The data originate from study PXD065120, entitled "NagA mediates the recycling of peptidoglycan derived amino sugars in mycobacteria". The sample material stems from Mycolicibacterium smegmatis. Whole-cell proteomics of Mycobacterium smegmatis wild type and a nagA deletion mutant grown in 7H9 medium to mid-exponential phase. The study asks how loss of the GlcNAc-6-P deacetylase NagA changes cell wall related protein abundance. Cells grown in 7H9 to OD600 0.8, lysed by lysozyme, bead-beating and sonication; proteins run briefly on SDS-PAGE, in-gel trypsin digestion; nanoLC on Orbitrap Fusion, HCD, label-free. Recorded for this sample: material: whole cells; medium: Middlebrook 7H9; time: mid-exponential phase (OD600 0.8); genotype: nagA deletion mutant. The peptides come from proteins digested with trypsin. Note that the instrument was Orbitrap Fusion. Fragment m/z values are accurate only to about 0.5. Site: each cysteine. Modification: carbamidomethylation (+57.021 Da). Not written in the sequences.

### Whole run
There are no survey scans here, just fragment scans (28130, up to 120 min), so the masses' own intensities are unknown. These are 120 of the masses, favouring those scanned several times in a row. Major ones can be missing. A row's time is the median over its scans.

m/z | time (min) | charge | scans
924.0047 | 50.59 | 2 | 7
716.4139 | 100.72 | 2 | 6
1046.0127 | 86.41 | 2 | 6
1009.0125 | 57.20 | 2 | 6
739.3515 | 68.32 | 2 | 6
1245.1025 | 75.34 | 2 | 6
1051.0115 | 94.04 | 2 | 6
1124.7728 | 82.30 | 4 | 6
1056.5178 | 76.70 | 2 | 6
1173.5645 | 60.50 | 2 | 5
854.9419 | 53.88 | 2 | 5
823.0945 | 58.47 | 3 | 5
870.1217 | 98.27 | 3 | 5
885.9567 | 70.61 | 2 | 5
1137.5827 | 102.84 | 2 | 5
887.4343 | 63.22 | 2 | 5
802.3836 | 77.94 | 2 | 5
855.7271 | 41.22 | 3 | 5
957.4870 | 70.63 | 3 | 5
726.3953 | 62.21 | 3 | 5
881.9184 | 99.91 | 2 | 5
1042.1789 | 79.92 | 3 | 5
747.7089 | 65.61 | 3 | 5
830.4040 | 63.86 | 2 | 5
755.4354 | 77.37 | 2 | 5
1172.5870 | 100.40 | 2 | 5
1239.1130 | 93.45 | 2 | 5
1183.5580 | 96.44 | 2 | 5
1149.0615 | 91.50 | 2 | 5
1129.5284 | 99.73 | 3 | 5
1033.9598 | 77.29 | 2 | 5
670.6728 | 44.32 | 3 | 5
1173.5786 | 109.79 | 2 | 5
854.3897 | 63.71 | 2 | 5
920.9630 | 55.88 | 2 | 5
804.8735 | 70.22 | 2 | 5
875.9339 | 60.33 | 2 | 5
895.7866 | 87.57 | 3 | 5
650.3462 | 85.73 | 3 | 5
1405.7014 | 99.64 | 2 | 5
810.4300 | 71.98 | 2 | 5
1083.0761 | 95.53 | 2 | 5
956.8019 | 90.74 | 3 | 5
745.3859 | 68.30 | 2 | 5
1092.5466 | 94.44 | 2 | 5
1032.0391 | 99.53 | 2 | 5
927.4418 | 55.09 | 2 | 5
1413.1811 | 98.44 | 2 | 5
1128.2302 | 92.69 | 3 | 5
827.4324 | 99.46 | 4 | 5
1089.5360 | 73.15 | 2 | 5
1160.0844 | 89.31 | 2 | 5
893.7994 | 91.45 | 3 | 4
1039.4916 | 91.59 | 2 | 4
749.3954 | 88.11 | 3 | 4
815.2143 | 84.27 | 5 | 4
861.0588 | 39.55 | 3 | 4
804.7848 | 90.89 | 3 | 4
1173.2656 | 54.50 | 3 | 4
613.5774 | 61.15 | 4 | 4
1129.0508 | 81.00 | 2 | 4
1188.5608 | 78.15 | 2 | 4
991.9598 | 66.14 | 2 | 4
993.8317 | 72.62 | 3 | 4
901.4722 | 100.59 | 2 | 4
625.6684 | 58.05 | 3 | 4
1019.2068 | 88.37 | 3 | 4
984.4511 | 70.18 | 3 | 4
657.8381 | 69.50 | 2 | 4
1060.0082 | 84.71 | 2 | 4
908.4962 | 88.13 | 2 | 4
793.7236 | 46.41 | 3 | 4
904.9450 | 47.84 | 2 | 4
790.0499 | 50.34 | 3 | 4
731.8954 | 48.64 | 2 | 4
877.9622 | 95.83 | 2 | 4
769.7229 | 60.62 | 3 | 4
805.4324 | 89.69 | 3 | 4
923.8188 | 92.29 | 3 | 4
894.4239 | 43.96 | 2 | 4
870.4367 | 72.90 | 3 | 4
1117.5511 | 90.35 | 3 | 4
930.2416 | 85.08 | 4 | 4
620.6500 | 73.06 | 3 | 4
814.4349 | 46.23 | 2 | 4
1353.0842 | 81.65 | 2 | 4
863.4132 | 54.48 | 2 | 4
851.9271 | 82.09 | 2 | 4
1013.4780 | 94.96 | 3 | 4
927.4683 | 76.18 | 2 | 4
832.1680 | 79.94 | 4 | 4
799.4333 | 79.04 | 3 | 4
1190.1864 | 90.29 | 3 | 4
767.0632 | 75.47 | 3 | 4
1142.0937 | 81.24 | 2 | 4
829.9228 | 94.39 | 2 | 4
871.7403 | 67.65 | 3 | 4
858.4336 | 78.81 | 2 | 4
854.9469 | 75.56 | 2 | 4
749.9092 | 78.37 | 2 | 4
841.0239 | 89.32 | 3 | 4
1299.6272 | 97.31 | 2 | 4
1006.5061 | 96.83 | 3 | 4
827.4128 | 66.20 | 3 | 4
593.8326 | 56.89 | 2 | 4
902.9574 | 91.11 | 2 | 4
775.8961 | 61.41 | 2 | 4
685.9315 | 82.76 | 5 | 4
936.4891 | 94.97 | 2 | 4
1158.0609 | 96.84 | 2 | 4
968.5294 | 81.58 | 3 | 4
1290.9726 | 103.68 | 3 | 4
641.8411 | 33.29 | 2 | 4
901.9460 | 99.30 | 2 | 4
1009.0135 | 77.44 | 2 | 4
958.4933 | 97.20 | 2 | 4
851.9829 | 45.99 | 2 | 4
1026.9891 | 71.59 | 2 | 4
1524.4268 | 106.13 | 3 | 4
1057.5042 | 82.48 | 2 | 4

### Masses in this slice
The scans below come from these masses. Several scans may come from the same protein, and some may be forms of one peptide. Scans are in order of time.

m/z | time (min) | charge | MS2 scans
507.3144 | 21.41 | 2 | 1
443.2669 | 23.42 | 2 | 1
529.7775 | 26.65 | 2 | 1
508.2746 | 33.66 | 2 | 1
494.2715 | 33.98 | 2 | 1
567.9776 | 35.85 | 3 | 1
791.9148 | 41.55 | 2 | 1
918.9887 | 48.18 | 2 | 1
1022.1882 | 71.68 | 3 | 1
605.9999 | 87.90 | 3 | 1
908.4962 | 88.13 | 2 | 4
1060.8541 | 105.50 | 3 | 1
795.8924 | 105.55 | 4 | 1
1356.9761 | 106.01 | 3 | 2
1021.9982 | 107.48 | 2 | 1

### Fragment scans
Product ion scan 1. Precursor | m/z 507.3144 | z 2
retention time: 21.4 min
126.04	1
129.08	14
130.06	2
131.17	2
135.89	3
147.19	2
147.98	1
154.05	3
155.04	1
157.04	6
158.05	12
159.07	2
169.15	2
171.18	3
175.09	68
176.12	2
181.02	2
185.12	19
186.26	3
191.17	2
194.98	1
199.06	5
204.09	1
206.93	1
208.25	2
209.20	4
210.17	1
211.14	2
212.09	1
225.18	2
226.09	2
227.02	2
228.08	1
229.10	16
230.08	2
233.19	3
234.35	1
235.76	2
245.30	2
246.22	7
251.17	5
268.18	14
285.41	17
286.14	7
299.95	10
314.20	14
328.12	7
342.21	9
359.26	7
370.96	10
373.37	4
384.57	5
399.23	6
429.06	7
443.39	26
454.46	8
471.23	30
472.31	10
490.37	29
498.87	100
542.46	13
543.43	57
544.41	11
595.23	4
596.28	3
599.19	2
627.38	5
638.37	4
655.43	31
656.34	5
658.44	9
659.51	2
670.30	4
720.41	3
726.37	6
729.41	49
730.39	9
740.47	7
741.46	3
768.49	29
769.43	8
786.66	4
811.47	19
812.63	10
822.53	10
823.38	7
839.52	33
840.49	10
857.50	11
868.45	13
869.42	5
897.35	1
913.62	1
Peak identities: y1-NH3 at 158.05, y1 at 175.09, y2-NH3 at 229.10, y2 at 246.22, b2-NH3 at 268.18, y3-NH3 at 342.21, y3 at 359.26, y8++ at 443.39, b4 at 471.23, y4 at 472.31, b5 at 542.46, y5 at 543.43, y5 isotope at 544.41, a6 at 627.38, b6-NH3 at 638.37, b6 at 655.43, b6 isotope at 656.34, y6 at 658.44, y6 isotope at 659.51, y7 at 729.41, y7 isotope at 730.39, a7 at 740.47, b7 at 768.49, b7 isotope at 769.43, b8-NH3 at 822.53, b8-NH3 isotope at 823.38, b8 at 839.52, b8 isotope at 840.49, y8-NH3 at 868.45, y8-NH3 isotope at 869.42
ID: KRADAILAR
Reliability: secure
From: NAD(P)H nitroreductase acg (MSMEI_5108, I7G751)

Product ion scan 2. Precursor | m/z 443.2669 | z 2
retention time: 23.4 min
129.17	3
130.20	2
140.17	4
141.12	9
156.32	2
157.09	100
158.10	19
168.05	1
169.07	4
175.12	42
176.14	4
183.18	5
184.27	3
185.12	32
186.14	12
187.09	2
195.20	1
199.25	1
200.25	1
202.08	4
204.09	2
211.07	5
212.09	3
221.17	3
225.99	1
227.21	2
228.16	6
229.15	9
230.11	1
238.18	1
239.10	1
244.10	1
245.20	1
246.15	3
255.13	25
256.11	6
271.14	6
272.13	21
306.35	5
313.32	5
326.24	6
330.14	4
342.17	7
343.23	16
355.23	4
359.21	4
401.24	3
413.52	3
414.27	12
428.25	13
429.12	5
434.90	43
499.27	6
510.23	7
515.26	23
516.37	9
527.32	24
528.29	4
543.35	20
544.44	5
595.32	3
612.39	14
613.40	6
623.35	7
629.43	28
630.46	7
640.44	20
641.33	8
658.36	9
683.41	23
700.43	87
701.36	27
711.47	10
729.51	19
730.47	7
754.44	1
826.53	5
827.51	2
Relative to scan 1, this peptide measures about 128.09 Da lighter. Recurring here: scan 1's y1, y2, y3, y5, y6 and y7. Shifted by that mass: scan 1's b4 to 343.23 (b3 here), b5 to 414.27 (b4 here), b6 to 527.32 (b5 here), b7 to 640.44 (b6 here), b8 to 711.47 (b7 here).
Peak identities: a1 at 129.17, y1-H2O at 157.09, y1 at 175.12, b2-NH3 at 211.07, y2-NH3 at 229.15, y2 at 246.15, b3-NH3 at 326.24, b3 at 343.23, y3 at 359.21, b4 at 414.27, b5-NH3 at 510.23, b5 at 527.32, b5 isotope at 528.29, y5 at 543.35, y5 isotope at 544.44, a6 at 612.39, b6-NH3 at 623.35, b6 at 640.44, y6 at 658.36, b7 at 711.47, y7 at 729.51, y7 isotope at 730.47
ID: RADAILAR
Reliability: secure
From: NAD(P)H nitroreductase acg (MSMEI_5108, I7G751)

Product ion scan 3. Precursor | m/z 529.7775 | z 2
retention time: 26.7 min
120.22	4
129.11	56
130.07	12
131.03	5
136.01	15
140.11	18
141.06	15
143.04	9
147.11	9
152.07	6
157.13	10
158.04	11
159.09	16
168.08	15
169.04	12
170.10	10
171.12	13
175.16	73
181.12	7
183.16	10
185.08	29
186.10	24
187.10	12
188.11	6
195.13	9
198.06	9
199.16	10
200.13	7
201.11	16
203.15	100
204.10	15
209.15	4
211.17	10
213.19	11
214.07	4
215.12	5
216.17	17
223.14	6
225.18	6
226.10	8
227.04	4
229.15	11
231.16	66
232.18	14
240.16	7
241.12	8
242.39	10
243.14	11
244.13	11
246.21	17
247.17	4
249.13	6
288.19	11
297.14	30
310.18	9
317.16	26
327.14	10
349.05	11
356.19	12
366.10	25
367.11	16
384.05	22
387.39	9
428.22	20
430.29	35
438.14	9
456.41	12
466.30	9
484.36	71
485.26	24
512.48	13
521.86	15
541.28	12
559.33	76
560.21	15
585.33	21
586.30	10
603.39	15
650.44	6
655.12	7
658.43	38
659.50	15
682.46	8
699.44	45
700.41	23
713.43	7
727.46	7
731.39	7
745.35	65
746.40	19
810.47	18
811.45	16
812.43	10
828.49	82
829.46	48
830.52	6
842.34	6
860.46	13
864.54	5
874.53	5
Peak identities: y1-H2O at 157.13, y1 at 175.16, a2 at 203.15, b2-H2O at 213.19, b2 at 231.16, y3 at 387.39, y4 at 484.36, y4 isotope at 485.26, y5 at 585.33, y5 isotope at 586.30, y6-NH3 at 682.46, y6 at 699.44, y6 isotope at 700.41, y7-H2O at 810.47, y7 at 828.49, y7 isotope at 829.46
ID: TEENTPLVR
Reliability: secure
From: Uncharacterized protein (MSMEG_6158, A0R5E0)

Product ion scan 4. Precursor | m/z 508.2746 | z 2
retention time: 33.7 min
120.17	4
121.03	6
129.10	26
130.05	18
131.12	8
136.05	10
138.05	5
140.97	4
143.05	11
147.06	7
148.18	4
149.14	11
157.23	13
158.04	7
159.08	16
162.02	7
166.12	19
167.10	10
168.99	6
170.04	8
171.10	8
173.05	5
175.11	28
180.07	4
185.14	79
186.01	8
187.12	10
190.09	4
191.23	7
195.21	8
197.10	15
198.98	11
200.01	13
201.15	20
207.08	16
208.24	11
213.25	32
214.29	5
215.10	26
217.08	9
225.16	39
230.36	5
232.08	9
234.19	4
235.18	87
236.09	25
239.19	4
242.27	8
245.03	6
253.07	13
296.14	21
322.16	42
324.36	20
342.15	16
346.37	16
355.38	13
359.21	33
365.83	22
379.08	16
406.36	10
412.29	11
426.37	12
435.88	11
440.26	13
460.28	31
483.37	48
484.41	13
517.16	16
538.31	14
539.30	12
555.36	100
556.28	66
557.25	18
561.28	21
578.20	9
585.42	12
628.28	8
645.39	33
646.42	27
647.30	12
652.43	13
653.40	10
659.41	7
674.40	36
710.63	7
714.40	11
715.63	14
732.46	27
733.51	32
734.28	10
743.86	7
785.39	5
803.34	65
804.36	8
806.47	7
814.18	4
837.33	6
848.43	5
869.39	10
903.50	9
Peak identities: y1 at 175.11, a2 at 185.14, b2-H2O at 195.21, b2 at 213.25, b3 or y3-NH3 at 342.15, y3 at 359.21, y5 at 561.28, y6 at 674.40, y7-H2O at 785.39, y7 at 803.34, y7 isotope at 804.36
ID: LVELSDSPR
Reliability: secure
From: Transcriptional regulator, GntR family (MSMEI_2429, I7G059)

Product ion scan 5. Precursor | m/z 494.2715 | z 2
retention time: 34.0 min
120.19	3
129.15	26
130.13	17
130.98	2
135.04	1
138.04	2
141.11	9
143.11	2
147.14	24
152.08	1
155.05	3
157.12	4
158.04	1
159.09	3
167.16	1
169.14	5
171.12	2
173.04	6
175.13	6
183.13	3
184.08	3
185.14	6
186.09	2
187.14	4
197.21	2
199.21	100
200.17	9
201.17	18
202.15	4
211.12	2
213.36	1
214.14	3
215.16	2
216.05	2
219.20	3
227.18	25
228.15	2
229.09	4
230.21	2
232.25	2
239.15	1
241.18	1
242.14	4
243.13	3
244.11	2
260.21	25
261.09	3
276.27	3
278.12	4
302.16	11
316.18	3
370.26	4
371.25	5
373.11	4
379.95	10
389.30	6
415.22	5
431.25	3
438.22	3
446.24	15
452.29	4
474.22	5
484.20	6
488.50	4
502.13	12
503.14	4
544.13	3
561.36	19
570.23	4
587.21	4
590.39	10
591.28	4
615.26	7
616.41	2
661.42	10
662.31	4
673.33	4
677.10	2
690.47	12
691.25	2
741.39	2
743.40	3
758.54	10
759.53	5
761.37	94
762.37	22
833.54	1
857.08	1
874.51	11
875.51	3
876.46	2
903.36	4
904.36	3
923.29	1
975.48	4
Peak identities: y1-H2O at 129.15, y1 at 147.14, a2 at 199.21, b2 at 227.18, y2 at 260.21, y3-H2O at 371.25, y3 at 389.30, y4 at 446.24, y5 at 561.36, y6-NH3 at 673.33, y6 at 690.47, y7-H2O at 743.40, y7 at 761.37, y7 isotope at 762.37, y8 at 874.51, y8 isotope at 875.51
ID: LIAEDGELK
Reliability: secure
From: NAD(P)H nitroreductase acg (MSMEI_5108, I7G751)

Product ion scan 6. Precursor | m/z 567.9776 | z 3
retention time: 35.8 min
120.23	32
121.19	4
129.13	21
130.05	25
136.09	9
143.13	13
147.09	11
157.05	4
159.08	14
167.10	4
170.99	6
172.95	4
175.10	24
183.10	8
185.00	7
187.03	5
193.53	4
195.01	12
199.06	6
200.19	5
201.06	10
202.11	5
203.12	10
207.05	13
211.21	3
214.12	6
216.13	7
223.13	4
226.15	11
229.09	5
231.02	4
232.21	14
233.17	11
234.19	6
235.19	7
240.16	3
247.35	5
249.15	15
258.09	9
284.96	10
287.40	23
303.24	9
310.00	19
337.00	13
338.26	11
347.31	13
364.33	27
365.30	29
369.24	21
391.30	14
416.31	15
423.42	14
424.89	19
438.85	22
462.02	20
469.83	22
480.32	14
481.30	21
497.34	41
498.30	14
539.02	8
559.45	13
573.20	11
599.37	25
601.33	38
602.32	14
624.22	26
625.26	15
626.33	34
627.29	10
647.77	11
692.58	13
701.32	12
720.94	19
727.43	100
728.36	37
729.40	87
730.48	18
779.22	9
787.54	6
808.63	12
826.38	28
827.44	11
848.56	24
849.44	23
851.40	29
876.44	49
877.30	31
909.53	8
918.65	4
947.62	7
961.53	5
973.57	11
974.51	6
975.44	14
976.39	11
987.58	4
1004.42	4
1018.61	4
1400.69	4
Peak identities: F immonium at 120.23, y1-H2O at 129.13, y1-NH3 at 130.05, y1 at 147.09, a2 at 207.05, b2 at 235.19, y4++ at 249.15, y2 at 303.24, y6++ at 364.33, b6++ at 365.30, b3 at 391.30, b7++ at 438.85, y4 at 497.34, y4 isotope at 498.30, b5 at 601.33, b5 isotope at 602.32, y5 at 626.33, y5 isotope at 627.29, y6 at 727.43, y6 isotope at 728.36, b6 at 729.40, b6 isotope at 730.48, y7 at 826.38, y7 isotope at 827.44, b7 at 876.44, b7 isotope at 877.30, y8 at 973.57, y8 isotope at 974.51, b8 at 975.44
ID: SFRPLQFVTEGHRK
Reliability: secure
From: NAD(P)H nitroreductase acg (MSMEI_5108, I7G751)

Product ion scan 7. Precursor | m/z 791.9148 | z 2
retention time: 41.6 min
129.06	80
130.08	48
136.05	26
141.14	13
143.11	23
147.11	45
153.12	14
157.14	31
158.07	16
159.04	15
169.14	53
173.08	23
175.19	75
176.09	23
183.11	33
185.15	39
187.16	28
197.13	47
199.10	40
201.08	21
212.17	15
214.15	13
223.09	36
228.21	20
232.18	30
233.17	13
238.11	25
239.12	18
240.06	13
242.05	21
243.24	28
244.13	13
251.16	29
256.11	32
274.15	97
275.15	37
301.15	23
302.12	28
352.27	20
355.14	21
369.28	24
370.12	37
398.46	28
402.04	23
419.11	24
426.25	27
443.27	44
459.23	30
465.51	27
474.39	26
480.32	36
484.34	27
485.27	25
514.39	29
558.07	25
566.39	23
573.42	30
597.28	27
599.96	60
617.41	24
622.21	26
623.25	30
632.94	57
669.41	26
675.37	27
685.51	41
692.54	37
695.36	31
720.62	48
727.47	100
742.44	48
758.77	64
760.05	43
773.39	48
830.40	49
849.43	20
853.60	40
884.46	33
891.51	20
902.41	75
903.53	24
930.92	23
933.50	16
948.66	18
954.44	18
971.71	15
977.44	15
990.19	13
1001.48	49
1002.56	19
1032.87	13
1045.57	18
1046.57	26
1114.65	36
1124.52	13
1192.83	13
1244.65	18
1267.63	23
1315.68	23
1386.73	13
Peak identities: y1-H2O at 129.06, y1 at 147.11, a2 at 169.14, b2 at 197.13, b4 at 355.14, y4 at 480.32, y10++ at 558.07, y5 at 617.41, y14++ at 742.44, y8 at 902.41, y8 isotope at 903.53, y9 at 1001.48, y9 isotope at 1002.56, y10 at 1114.65, y12 at 1315.68, y13 at 1386.73
ID: VPASNLVGVEHEGFK
Reliability: secure
From: Acyl-CoA dehydrogenase fadE12 (MSMEG_0338, A0QPB3)

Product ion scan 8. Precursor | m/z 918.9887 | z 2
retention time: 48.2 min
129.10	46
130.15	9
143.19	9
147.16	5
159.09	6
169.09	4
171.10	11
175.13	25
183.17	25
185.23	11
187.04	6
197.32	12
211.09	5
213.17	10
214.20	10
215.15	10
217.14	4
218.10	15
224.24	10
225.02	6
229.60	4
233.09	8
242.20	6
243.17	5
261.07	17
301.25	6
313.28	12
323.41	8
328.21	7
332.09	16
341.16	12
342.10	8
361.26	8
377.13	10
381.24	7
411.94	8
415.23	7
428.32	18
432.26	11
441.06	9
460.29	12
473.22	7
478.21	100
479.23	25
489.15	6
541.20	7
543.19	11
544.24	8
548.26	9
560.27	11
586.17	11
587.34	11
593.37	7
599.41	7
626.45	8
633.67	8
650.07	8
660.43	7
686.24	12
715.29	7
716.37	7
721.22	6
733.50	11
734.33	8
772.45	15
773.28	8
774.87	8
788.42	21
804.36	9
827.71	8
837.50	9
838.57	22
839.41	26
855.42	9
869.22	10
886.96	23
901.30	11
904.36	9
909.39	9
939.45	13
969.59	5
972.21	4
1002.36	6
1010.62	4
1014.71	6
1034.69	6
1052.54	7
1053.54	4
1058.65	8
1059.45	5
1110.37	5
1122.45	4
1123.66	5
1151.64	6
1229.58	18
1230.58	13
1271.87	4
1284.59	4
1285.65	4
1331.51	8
Peak identities: y1-H2O at 129.10, a2 at 143.19, y1 at 147.16, b2 at 171.10, y2 at 218.10, y3-H2O at 313.28, y4 at 428.32, y6 at 586.17, b12++ at 626.45, b7 at 686.24, y7 at 715.29, y9 at 939.45, y10 at 1052.54, y10 isotope at 1053.54, b11 at 1122.45, y11 at 1151.64
ID: AVEGDTLVLSHESAPLAK
Reliability: probable
From: DNA polymerase III subunit gamma/tau (dnaX, I7GFL4)

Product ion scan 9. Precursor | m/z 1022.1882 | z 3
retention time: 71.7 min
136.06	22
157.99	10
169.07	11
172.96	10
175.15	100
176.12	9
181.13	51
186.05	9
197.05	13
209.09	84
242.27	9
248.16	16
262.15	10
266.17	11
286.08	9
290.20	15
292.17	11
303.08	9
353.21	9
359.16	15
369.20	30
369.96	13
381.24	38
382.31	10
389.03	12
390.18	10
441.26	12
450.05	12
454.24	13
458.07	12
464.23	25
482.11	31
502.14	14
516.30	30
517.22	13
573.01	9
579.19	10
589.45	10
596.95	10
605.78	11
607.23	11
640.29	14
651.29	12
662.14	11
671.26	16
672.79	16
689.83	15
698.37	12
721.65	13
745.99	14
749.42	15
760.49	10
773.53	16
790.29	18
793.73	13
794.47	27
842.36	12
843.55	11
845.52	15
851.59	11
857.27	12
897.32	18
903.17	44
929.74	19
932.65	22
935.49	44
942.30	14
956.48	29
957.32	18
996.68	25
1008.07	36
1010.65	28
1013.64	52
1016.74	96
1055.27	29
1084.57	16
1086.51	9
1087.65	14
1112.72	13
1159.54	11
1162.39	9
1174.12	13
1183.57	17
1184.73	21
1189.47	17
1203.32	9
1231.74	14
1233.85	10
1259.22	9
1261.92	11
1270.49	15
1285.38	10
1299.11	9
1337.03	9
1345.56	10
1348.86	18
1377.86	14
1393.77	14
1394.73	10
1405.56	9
Peak identities: y1 at 175.15, b3 at 359.16, y3 at 369.20, b12++ at 689.83, y6 at 698.37, y7 at 845.52, y23+++ at 903.17, b8 at 956.48, b8 isotope at 957.32, y18++ at 1055.27, y9 at 1086.51, y19++ at 1112.72, y10 at 1183.57, b21++ at 1233.85, b23++ at 1348.86
ID: FPNPNDRDHLATLSFRPLQFVTEGHR
Reliability: secure
From: NAD(P)H nitroreductase acg (MSMEI_5108, I7G751)

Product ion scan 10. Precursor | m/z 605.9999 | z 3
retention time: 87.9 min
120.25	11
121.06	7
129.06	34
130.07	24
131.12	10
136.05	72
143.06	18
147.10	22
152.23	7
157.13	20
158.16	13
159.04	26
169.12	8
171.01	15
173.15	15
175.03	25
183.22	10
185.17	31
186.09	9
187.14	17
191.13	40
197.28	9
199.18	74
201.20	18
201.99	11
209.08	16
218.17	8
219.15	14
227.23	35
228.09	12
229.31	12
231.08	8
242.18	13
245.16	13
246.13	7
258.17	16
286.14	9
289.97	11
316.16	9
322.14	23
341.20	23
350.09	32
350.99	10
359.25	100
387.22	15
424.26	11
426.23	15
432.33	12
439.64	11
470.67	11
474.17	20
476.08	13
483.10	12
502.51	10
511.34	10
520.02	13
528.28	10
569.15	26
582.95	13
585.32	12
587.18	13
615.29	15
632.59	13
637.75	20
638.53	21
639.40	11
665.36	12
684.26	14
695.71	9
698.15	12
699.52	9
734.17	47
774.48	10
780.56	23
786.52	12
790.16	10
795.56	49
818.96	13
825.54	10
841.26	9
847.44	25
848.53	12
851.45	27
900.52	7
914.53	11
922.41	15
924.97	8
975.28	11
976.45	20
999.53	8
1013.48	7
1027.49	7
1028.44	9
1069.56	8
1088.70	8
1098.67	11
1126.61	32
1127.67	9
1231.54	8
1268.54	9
Peak identities: y1 at 175.03, a2 at 199.18, b2-H2O at 209.08, b2 at 227.23, y3-H2O at 341.20, y3 at 359.25, y4 at 474.17, y5 at 587.18, b11++ at 615.29, y11++ at 637.75, y12++ at 695.71, y6 at 734.17, y14++ at 795.56, b8 at 841.26, y7 at 847.44, y7 isotope at 848.53, y9 at 1088.70
ID: LIAEDGELKLFLDPSR
Reliability: secure
From: NAD(P)H nitroreductase acg (MSMEI_5108, I7G751)

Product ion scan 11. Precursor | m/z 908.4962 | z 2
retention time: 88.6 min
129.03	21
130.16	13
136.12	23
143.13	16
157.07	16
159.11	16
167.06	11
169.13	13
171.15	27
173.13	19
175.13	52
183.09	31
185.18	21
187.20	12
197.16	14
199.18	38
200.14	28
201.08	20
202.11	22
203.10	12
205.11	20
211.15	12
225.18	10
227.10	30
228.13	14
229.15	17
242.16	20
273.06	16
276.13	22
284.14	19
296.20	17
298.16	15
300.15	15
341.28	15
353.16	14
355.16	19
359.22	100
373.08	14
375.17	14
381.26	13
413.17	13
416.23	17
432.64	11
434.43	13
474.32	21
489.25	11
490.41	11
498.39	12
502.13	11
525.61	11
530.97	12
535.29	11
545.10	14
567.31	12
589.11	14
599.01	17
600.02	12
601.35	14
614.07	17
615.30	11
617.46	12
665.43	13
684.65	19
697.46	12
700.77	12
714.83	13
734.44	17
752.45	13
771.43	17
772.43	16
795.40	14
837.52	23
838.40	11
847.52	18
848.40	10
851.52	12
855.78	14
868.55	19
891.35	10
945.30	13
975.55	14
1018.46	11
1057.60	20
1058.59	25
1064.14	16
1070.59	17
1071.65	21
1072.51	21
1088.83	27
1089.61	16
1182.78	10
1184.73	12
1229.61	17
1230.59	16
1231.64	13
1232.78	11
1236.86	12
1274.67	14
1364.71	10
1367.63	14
Same neutral mass as scan 10, at another charge. The peaks in common include scan 10's b2, y1, y3, y4, y6, y7 and y9.
Peak identities: y1-H2O at 157.07, y1 at 175.13, a2 at 199.18, b2 at 227.10, b3 at 298.16, y3 at 359.22, y4 at 474.32, y6 at 734.44, y7 at 847.52, y7 isotope at 848.40, y8 at 975.55, y9 at 1088.83, b11 at 1229.61, b11 isotope at 1230.59, y11 at 1274.67
ID: LIAEDGELKLFLDPSR
Reliability: secure
From: NAD(P)H nitroreductase acg (MSMEI_5108, I7G751)

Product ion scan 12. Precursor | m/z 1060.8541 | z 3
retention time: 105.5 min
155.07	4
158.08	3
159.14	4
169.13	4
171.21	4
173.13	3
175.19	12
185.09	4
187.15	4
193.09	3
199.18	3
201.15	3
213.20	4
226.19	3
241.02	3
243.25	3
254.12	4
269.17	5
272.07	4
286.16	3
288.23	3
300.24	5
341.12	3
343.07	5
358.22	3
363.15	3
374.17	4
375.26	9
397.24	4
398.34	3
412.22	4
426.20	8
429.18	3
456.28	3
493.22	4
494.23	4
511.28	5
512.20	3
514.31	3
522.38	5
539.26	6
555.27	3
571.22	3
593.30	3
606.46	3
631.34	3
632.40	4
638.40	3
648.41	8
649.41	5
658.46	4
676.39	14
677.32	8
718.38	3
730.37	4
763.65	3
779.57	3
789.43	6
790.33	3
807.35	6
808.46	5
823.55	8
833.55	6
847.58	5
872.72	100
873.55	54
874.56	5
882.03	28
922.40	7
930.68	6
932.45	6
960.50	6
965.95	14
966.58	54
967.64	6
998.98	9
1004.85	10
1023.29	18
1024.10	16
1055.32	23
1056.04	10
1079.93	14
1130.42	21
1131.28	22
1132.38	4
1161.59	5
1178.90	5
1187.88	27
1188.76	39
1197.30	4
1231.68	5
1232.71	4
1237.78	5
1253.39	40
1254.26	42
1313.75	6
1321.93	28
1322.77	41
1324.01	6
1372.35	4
Peak identities: b2 at 171.21, y1 at 175.19, b3 at 286.16, y2 at 288.23, b4 at 343.07, y3 at 375.26, b6 at 539.26, b7 at 676.39, b7 isotope at 677.32, y6 at 718.38, b8 at 807.35, y16++ at 872.72, b9 at 922.40, y27+++ at 965.95, parent-H2O+++ at 1055.32, y20++ at 1079.93, y21++ at 1130.42, y22++ or b23-H2O++ at 1187.88, y23++ at 1253.39, y24++ at 1321.93, b13 at 1322.77
ID: LGDGPVHMDTLGEDVREEVAEAAALTESLR
Reliability: secure
From: NAD(P)H nitroreductase acg (MSMEI_5108, I7G751)

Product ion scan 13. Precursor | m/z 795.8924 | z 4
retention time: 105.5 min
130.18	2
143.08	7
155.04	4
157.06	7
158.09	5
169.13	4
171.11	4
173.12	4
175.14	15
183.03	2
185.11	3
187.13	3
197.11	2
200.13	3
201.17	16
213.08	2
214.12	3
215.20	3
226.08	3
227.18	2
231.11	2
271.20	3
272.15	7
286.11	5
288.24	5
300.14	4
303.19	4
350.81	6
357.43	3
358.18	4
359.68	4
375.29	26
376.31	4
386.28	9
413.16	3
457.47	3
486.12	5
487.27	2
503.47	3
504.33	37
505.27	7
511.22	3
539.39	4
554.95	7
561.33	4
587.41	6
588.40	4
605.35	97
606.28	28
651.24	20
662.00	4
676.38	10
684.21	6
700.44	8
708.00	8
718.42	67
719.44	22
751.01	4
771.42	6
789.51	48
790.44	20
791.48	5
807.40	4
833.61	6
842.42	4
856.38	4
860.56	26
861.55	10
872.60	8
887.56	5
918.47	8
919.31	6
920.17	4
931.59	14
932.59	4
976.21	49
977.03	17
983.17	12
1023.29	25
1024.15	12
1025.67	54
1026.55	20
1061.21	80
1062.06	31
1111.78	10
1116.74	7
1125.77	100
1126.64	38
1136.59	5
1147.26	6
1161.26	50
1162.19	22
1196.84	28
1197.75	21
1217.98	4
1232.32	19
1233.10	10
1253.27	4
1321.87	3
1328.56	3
Same neutral mass as scan 12, at another charge and at about the same time. Recurring here: that scan's b8, y1, y2, y3, y6, y16++, y23++ and y24++.
Peak identities: b2 at 171.11, y1 at 175.14, y2-NH3 at 271.20, b3 at 286.11, y2 at 288.24, y3 at 375.29, y3 isotope at 376.31, y4 at 504.33, y4 isotope at 505.27, b6 at 539.39, y5-H2O at 587.41, y5 at 605.35, y5 isotope at 606.28, b18+++ at 651.24, b7 at 676.38, y6-H2O at 700.44, y6 at 718.42, y7 at 789.51, y7 isotope at 790.44, b8 at 807.40, y8 at 860.56, y8 isotope at 861.55, y16++ at 872.60, y9 at 931.59, y9 isotope at 932.59, b18++ at 976.21, y19++ or y29+++ at 1023.29, b19++ at 1025.67, b20++ at 1061.21, b21++ at 1125.77, b11 at 1136.59, b22++ at 1161.26, b23++ at 1196.84, b24++ at 1232.32, y23++ at 1253.27, y24++ at 1321.87
ID: LGDGPVHMDTLGEDVREEVAEAAALTESLR
Reliability: secure
From: NAD(P)H nitroreductase acg (MSMEI_5108, I7G751)

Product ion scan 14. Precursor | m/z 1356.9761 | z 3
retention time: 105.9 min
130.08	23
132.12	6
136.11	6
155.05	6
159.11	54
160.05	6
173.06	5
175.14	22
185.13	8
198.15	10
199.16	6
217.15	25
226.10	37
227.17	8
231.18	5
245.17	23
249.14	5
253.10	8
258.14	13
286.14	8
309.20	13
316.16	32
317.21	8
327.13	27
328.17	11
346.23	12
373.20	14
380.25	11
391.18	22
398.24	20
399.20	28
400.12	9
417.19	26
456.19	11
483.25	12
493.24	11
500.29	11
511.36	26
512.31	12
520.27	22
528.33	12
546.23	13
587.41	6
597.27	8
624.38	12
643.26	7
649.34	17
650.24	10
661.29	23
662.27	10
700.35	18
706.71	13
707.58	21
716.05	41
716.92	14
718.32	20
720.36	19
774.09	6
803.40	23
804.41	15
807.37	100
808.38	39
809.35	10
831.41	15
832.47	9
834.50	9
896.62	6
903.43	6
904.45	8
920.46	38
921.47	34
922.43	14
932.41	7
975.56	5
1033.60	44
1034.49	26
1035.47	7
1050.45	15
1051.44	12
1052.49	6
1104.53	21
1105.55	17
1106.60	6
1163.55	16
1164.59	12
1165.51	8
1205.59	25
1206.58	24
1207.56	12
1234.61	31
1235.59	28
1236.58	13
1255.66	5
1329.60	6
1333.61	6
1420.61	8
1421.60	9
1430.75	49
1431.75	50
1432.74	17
Peak identities: Y immonium at 136.11, W immonium at 159.11, y1 at 175.14, a2 at 249.14, y2-H2O at 286.14, y3-H2O at 373.20, y3 at 391.18, y4 at 520.27, y5 at 649.34, y13++ at 716.05, y6 at 720.36, y7 at 807.37, y7 isotope at 808.38, b7 at 834.50, y8 at 920.46, y9 at 1033.60, y9 isotope at 1034.49, b9 at 1050.45, b9 isotope at 1051.44, y10 at 1104.53, y10 isotope at 1105.55, b10 at 1163.55, b10 isotope at 1164.59, y11 at 1205.59, y11 isotope at 1206.58, b11 at 1234.61, b11 isotope at 1235.59, y12 at 1333.61, b12 at 1420.61, y13 at 1430.75, y13 isotope at 1431.75
ID: LYDAAYHSELAWWTTPFATEDGIPQTALISAEESER
Reliability: secure
From: NAD(P)H nitroreductase acg (MSMEI_5108, I7G751)

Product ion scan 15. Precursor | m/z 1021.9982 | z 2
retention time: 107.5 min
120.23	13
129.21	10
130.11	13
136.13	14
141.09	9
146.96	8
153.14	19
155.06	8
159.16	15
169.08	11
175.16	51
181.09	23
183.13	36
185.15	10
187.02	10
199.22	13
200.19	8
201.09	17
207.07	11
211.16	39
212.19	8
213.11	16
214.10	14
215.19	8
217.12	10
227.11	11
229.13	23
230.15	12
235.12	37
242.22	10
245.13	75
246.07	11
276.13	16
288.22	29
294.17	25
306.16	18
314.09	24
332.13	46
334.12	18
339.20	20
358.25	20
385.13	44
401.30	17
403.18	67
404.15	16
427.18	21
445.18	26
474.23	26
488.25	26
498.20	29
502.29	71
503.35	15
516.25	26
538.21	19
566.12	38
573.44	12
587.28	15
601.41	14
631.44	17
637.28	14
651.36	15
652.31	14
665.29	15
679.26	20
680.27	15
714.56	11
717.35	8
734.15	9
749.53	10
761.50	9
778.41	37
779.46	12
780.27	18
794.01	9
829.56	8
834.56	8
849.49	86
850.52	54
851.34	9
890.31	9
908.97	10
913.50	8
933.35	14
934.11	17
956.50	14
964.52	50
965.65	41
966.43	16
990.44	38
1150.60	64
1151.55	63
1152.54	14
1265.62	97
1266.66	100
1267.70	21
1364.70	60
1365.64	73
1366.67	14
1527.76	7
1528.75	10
Peak identities: F immonium at 120.23, Y immonium at 136.13, W immonium at 159.16, y1 at 175.16, a2 at 183.13, b2 at 211.16, y2 at 288.22, b3 at 358.25, y3 at 401.30, b4-H2O at 427.18, b4 at 445.18, a5 at 488.25, b5-H2O at 498.20, y4 at 502.29, y4 isotope at 503.35, b5 at 516.25, y5 at 631.44, a6 at 651.36, b6 at 679.26, y6 or b7 at 778.41, y7 at 849.49, y7 isotope at 850.52, y8 at 964.52, y9 at 1150.60, y10 at 1265.62, y11 at 1364.70, y12 at 1527.76
ID: LPM[Oxidation]SAYVDWDAFETLLR
Reliability: secure
From: NAD(P)H nitroreductase acg (MSMEI_5108, I7G751)

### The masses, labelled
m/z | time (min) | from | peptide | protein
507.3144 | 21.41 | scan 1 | KRADAILAR | NAD(P)H nitroreductase acg (I7G751)
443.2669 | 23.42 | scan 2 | RADAILAR | NAD(P)H nitroreductase acg (I7G751)
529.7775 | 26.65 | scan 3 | TEENTPLVR | Uncharacterized protein (A0R5E0)
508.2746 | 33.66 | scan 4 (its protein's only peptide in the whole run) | LVELSDSPR | Transcriptional regulator, GntR family (I7G059) (rests on one peptide)
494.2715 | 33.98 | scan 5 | LIAEDGELK | NAD(P)H nitroreductase acg (I7G751)
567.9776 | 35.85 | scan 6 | SFRPLQFVTEGHRK | NAD(P)H nitroreductase acg (I7G751)
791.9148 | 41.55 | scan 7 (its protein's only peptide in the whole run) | VPASNLVGVEHEGFK | Acyl-CoA dehydrogenase fadE12 (A0QPB3) (rests on one peptide)
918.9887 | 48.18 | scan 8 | AVEGDTLVLSHESAPLAK | dnaX
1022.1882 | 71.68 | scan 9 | FPNPNDRDHLATLSFRPLQFVTEGHR | NAD(P)H nitroreductase acg (I7G751)
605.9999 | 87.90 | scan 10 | LIAEDGELKLFLDPSR | NAD(P)H nitroreductase acg (I7G751)
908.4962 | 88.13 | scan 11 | LIAEDGELKLFLDPSR | NAD(P)H nitroreductase acg (I7G751)
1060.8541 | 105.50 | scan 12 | LGDGPVHMDTLGEDVREEVAEAAALTESLR | NAD(P)H nitroreductase acg (I7G751)
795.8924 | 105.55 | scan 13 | LGDGPVHMDTLGEDVREEVAEAAALTESLR | NAD(P)H nitroreductase acg (I7G751)
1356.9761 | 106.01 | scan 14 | LYDAAYHSELAWWTTPFATEDGIPQTALISAEESER | NAD(P)H nitroreductase acg (I7G751)
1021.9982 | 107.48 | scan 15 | LPM[Oxidation]SAYVDWDAFETLLR | NAD(P)H nitroreductase acg (I7G751)

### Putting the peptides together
- Scans 1, 2, 5, 6, 9, 10, 11, 12, 13, 14 and 15: 9 peptides of NAD(P)H nitroreductase acg (MSMEI_5108, I7G751). These scans cover residues 32-47, 86-120, 125-141 and 144-209 of its 329 residues.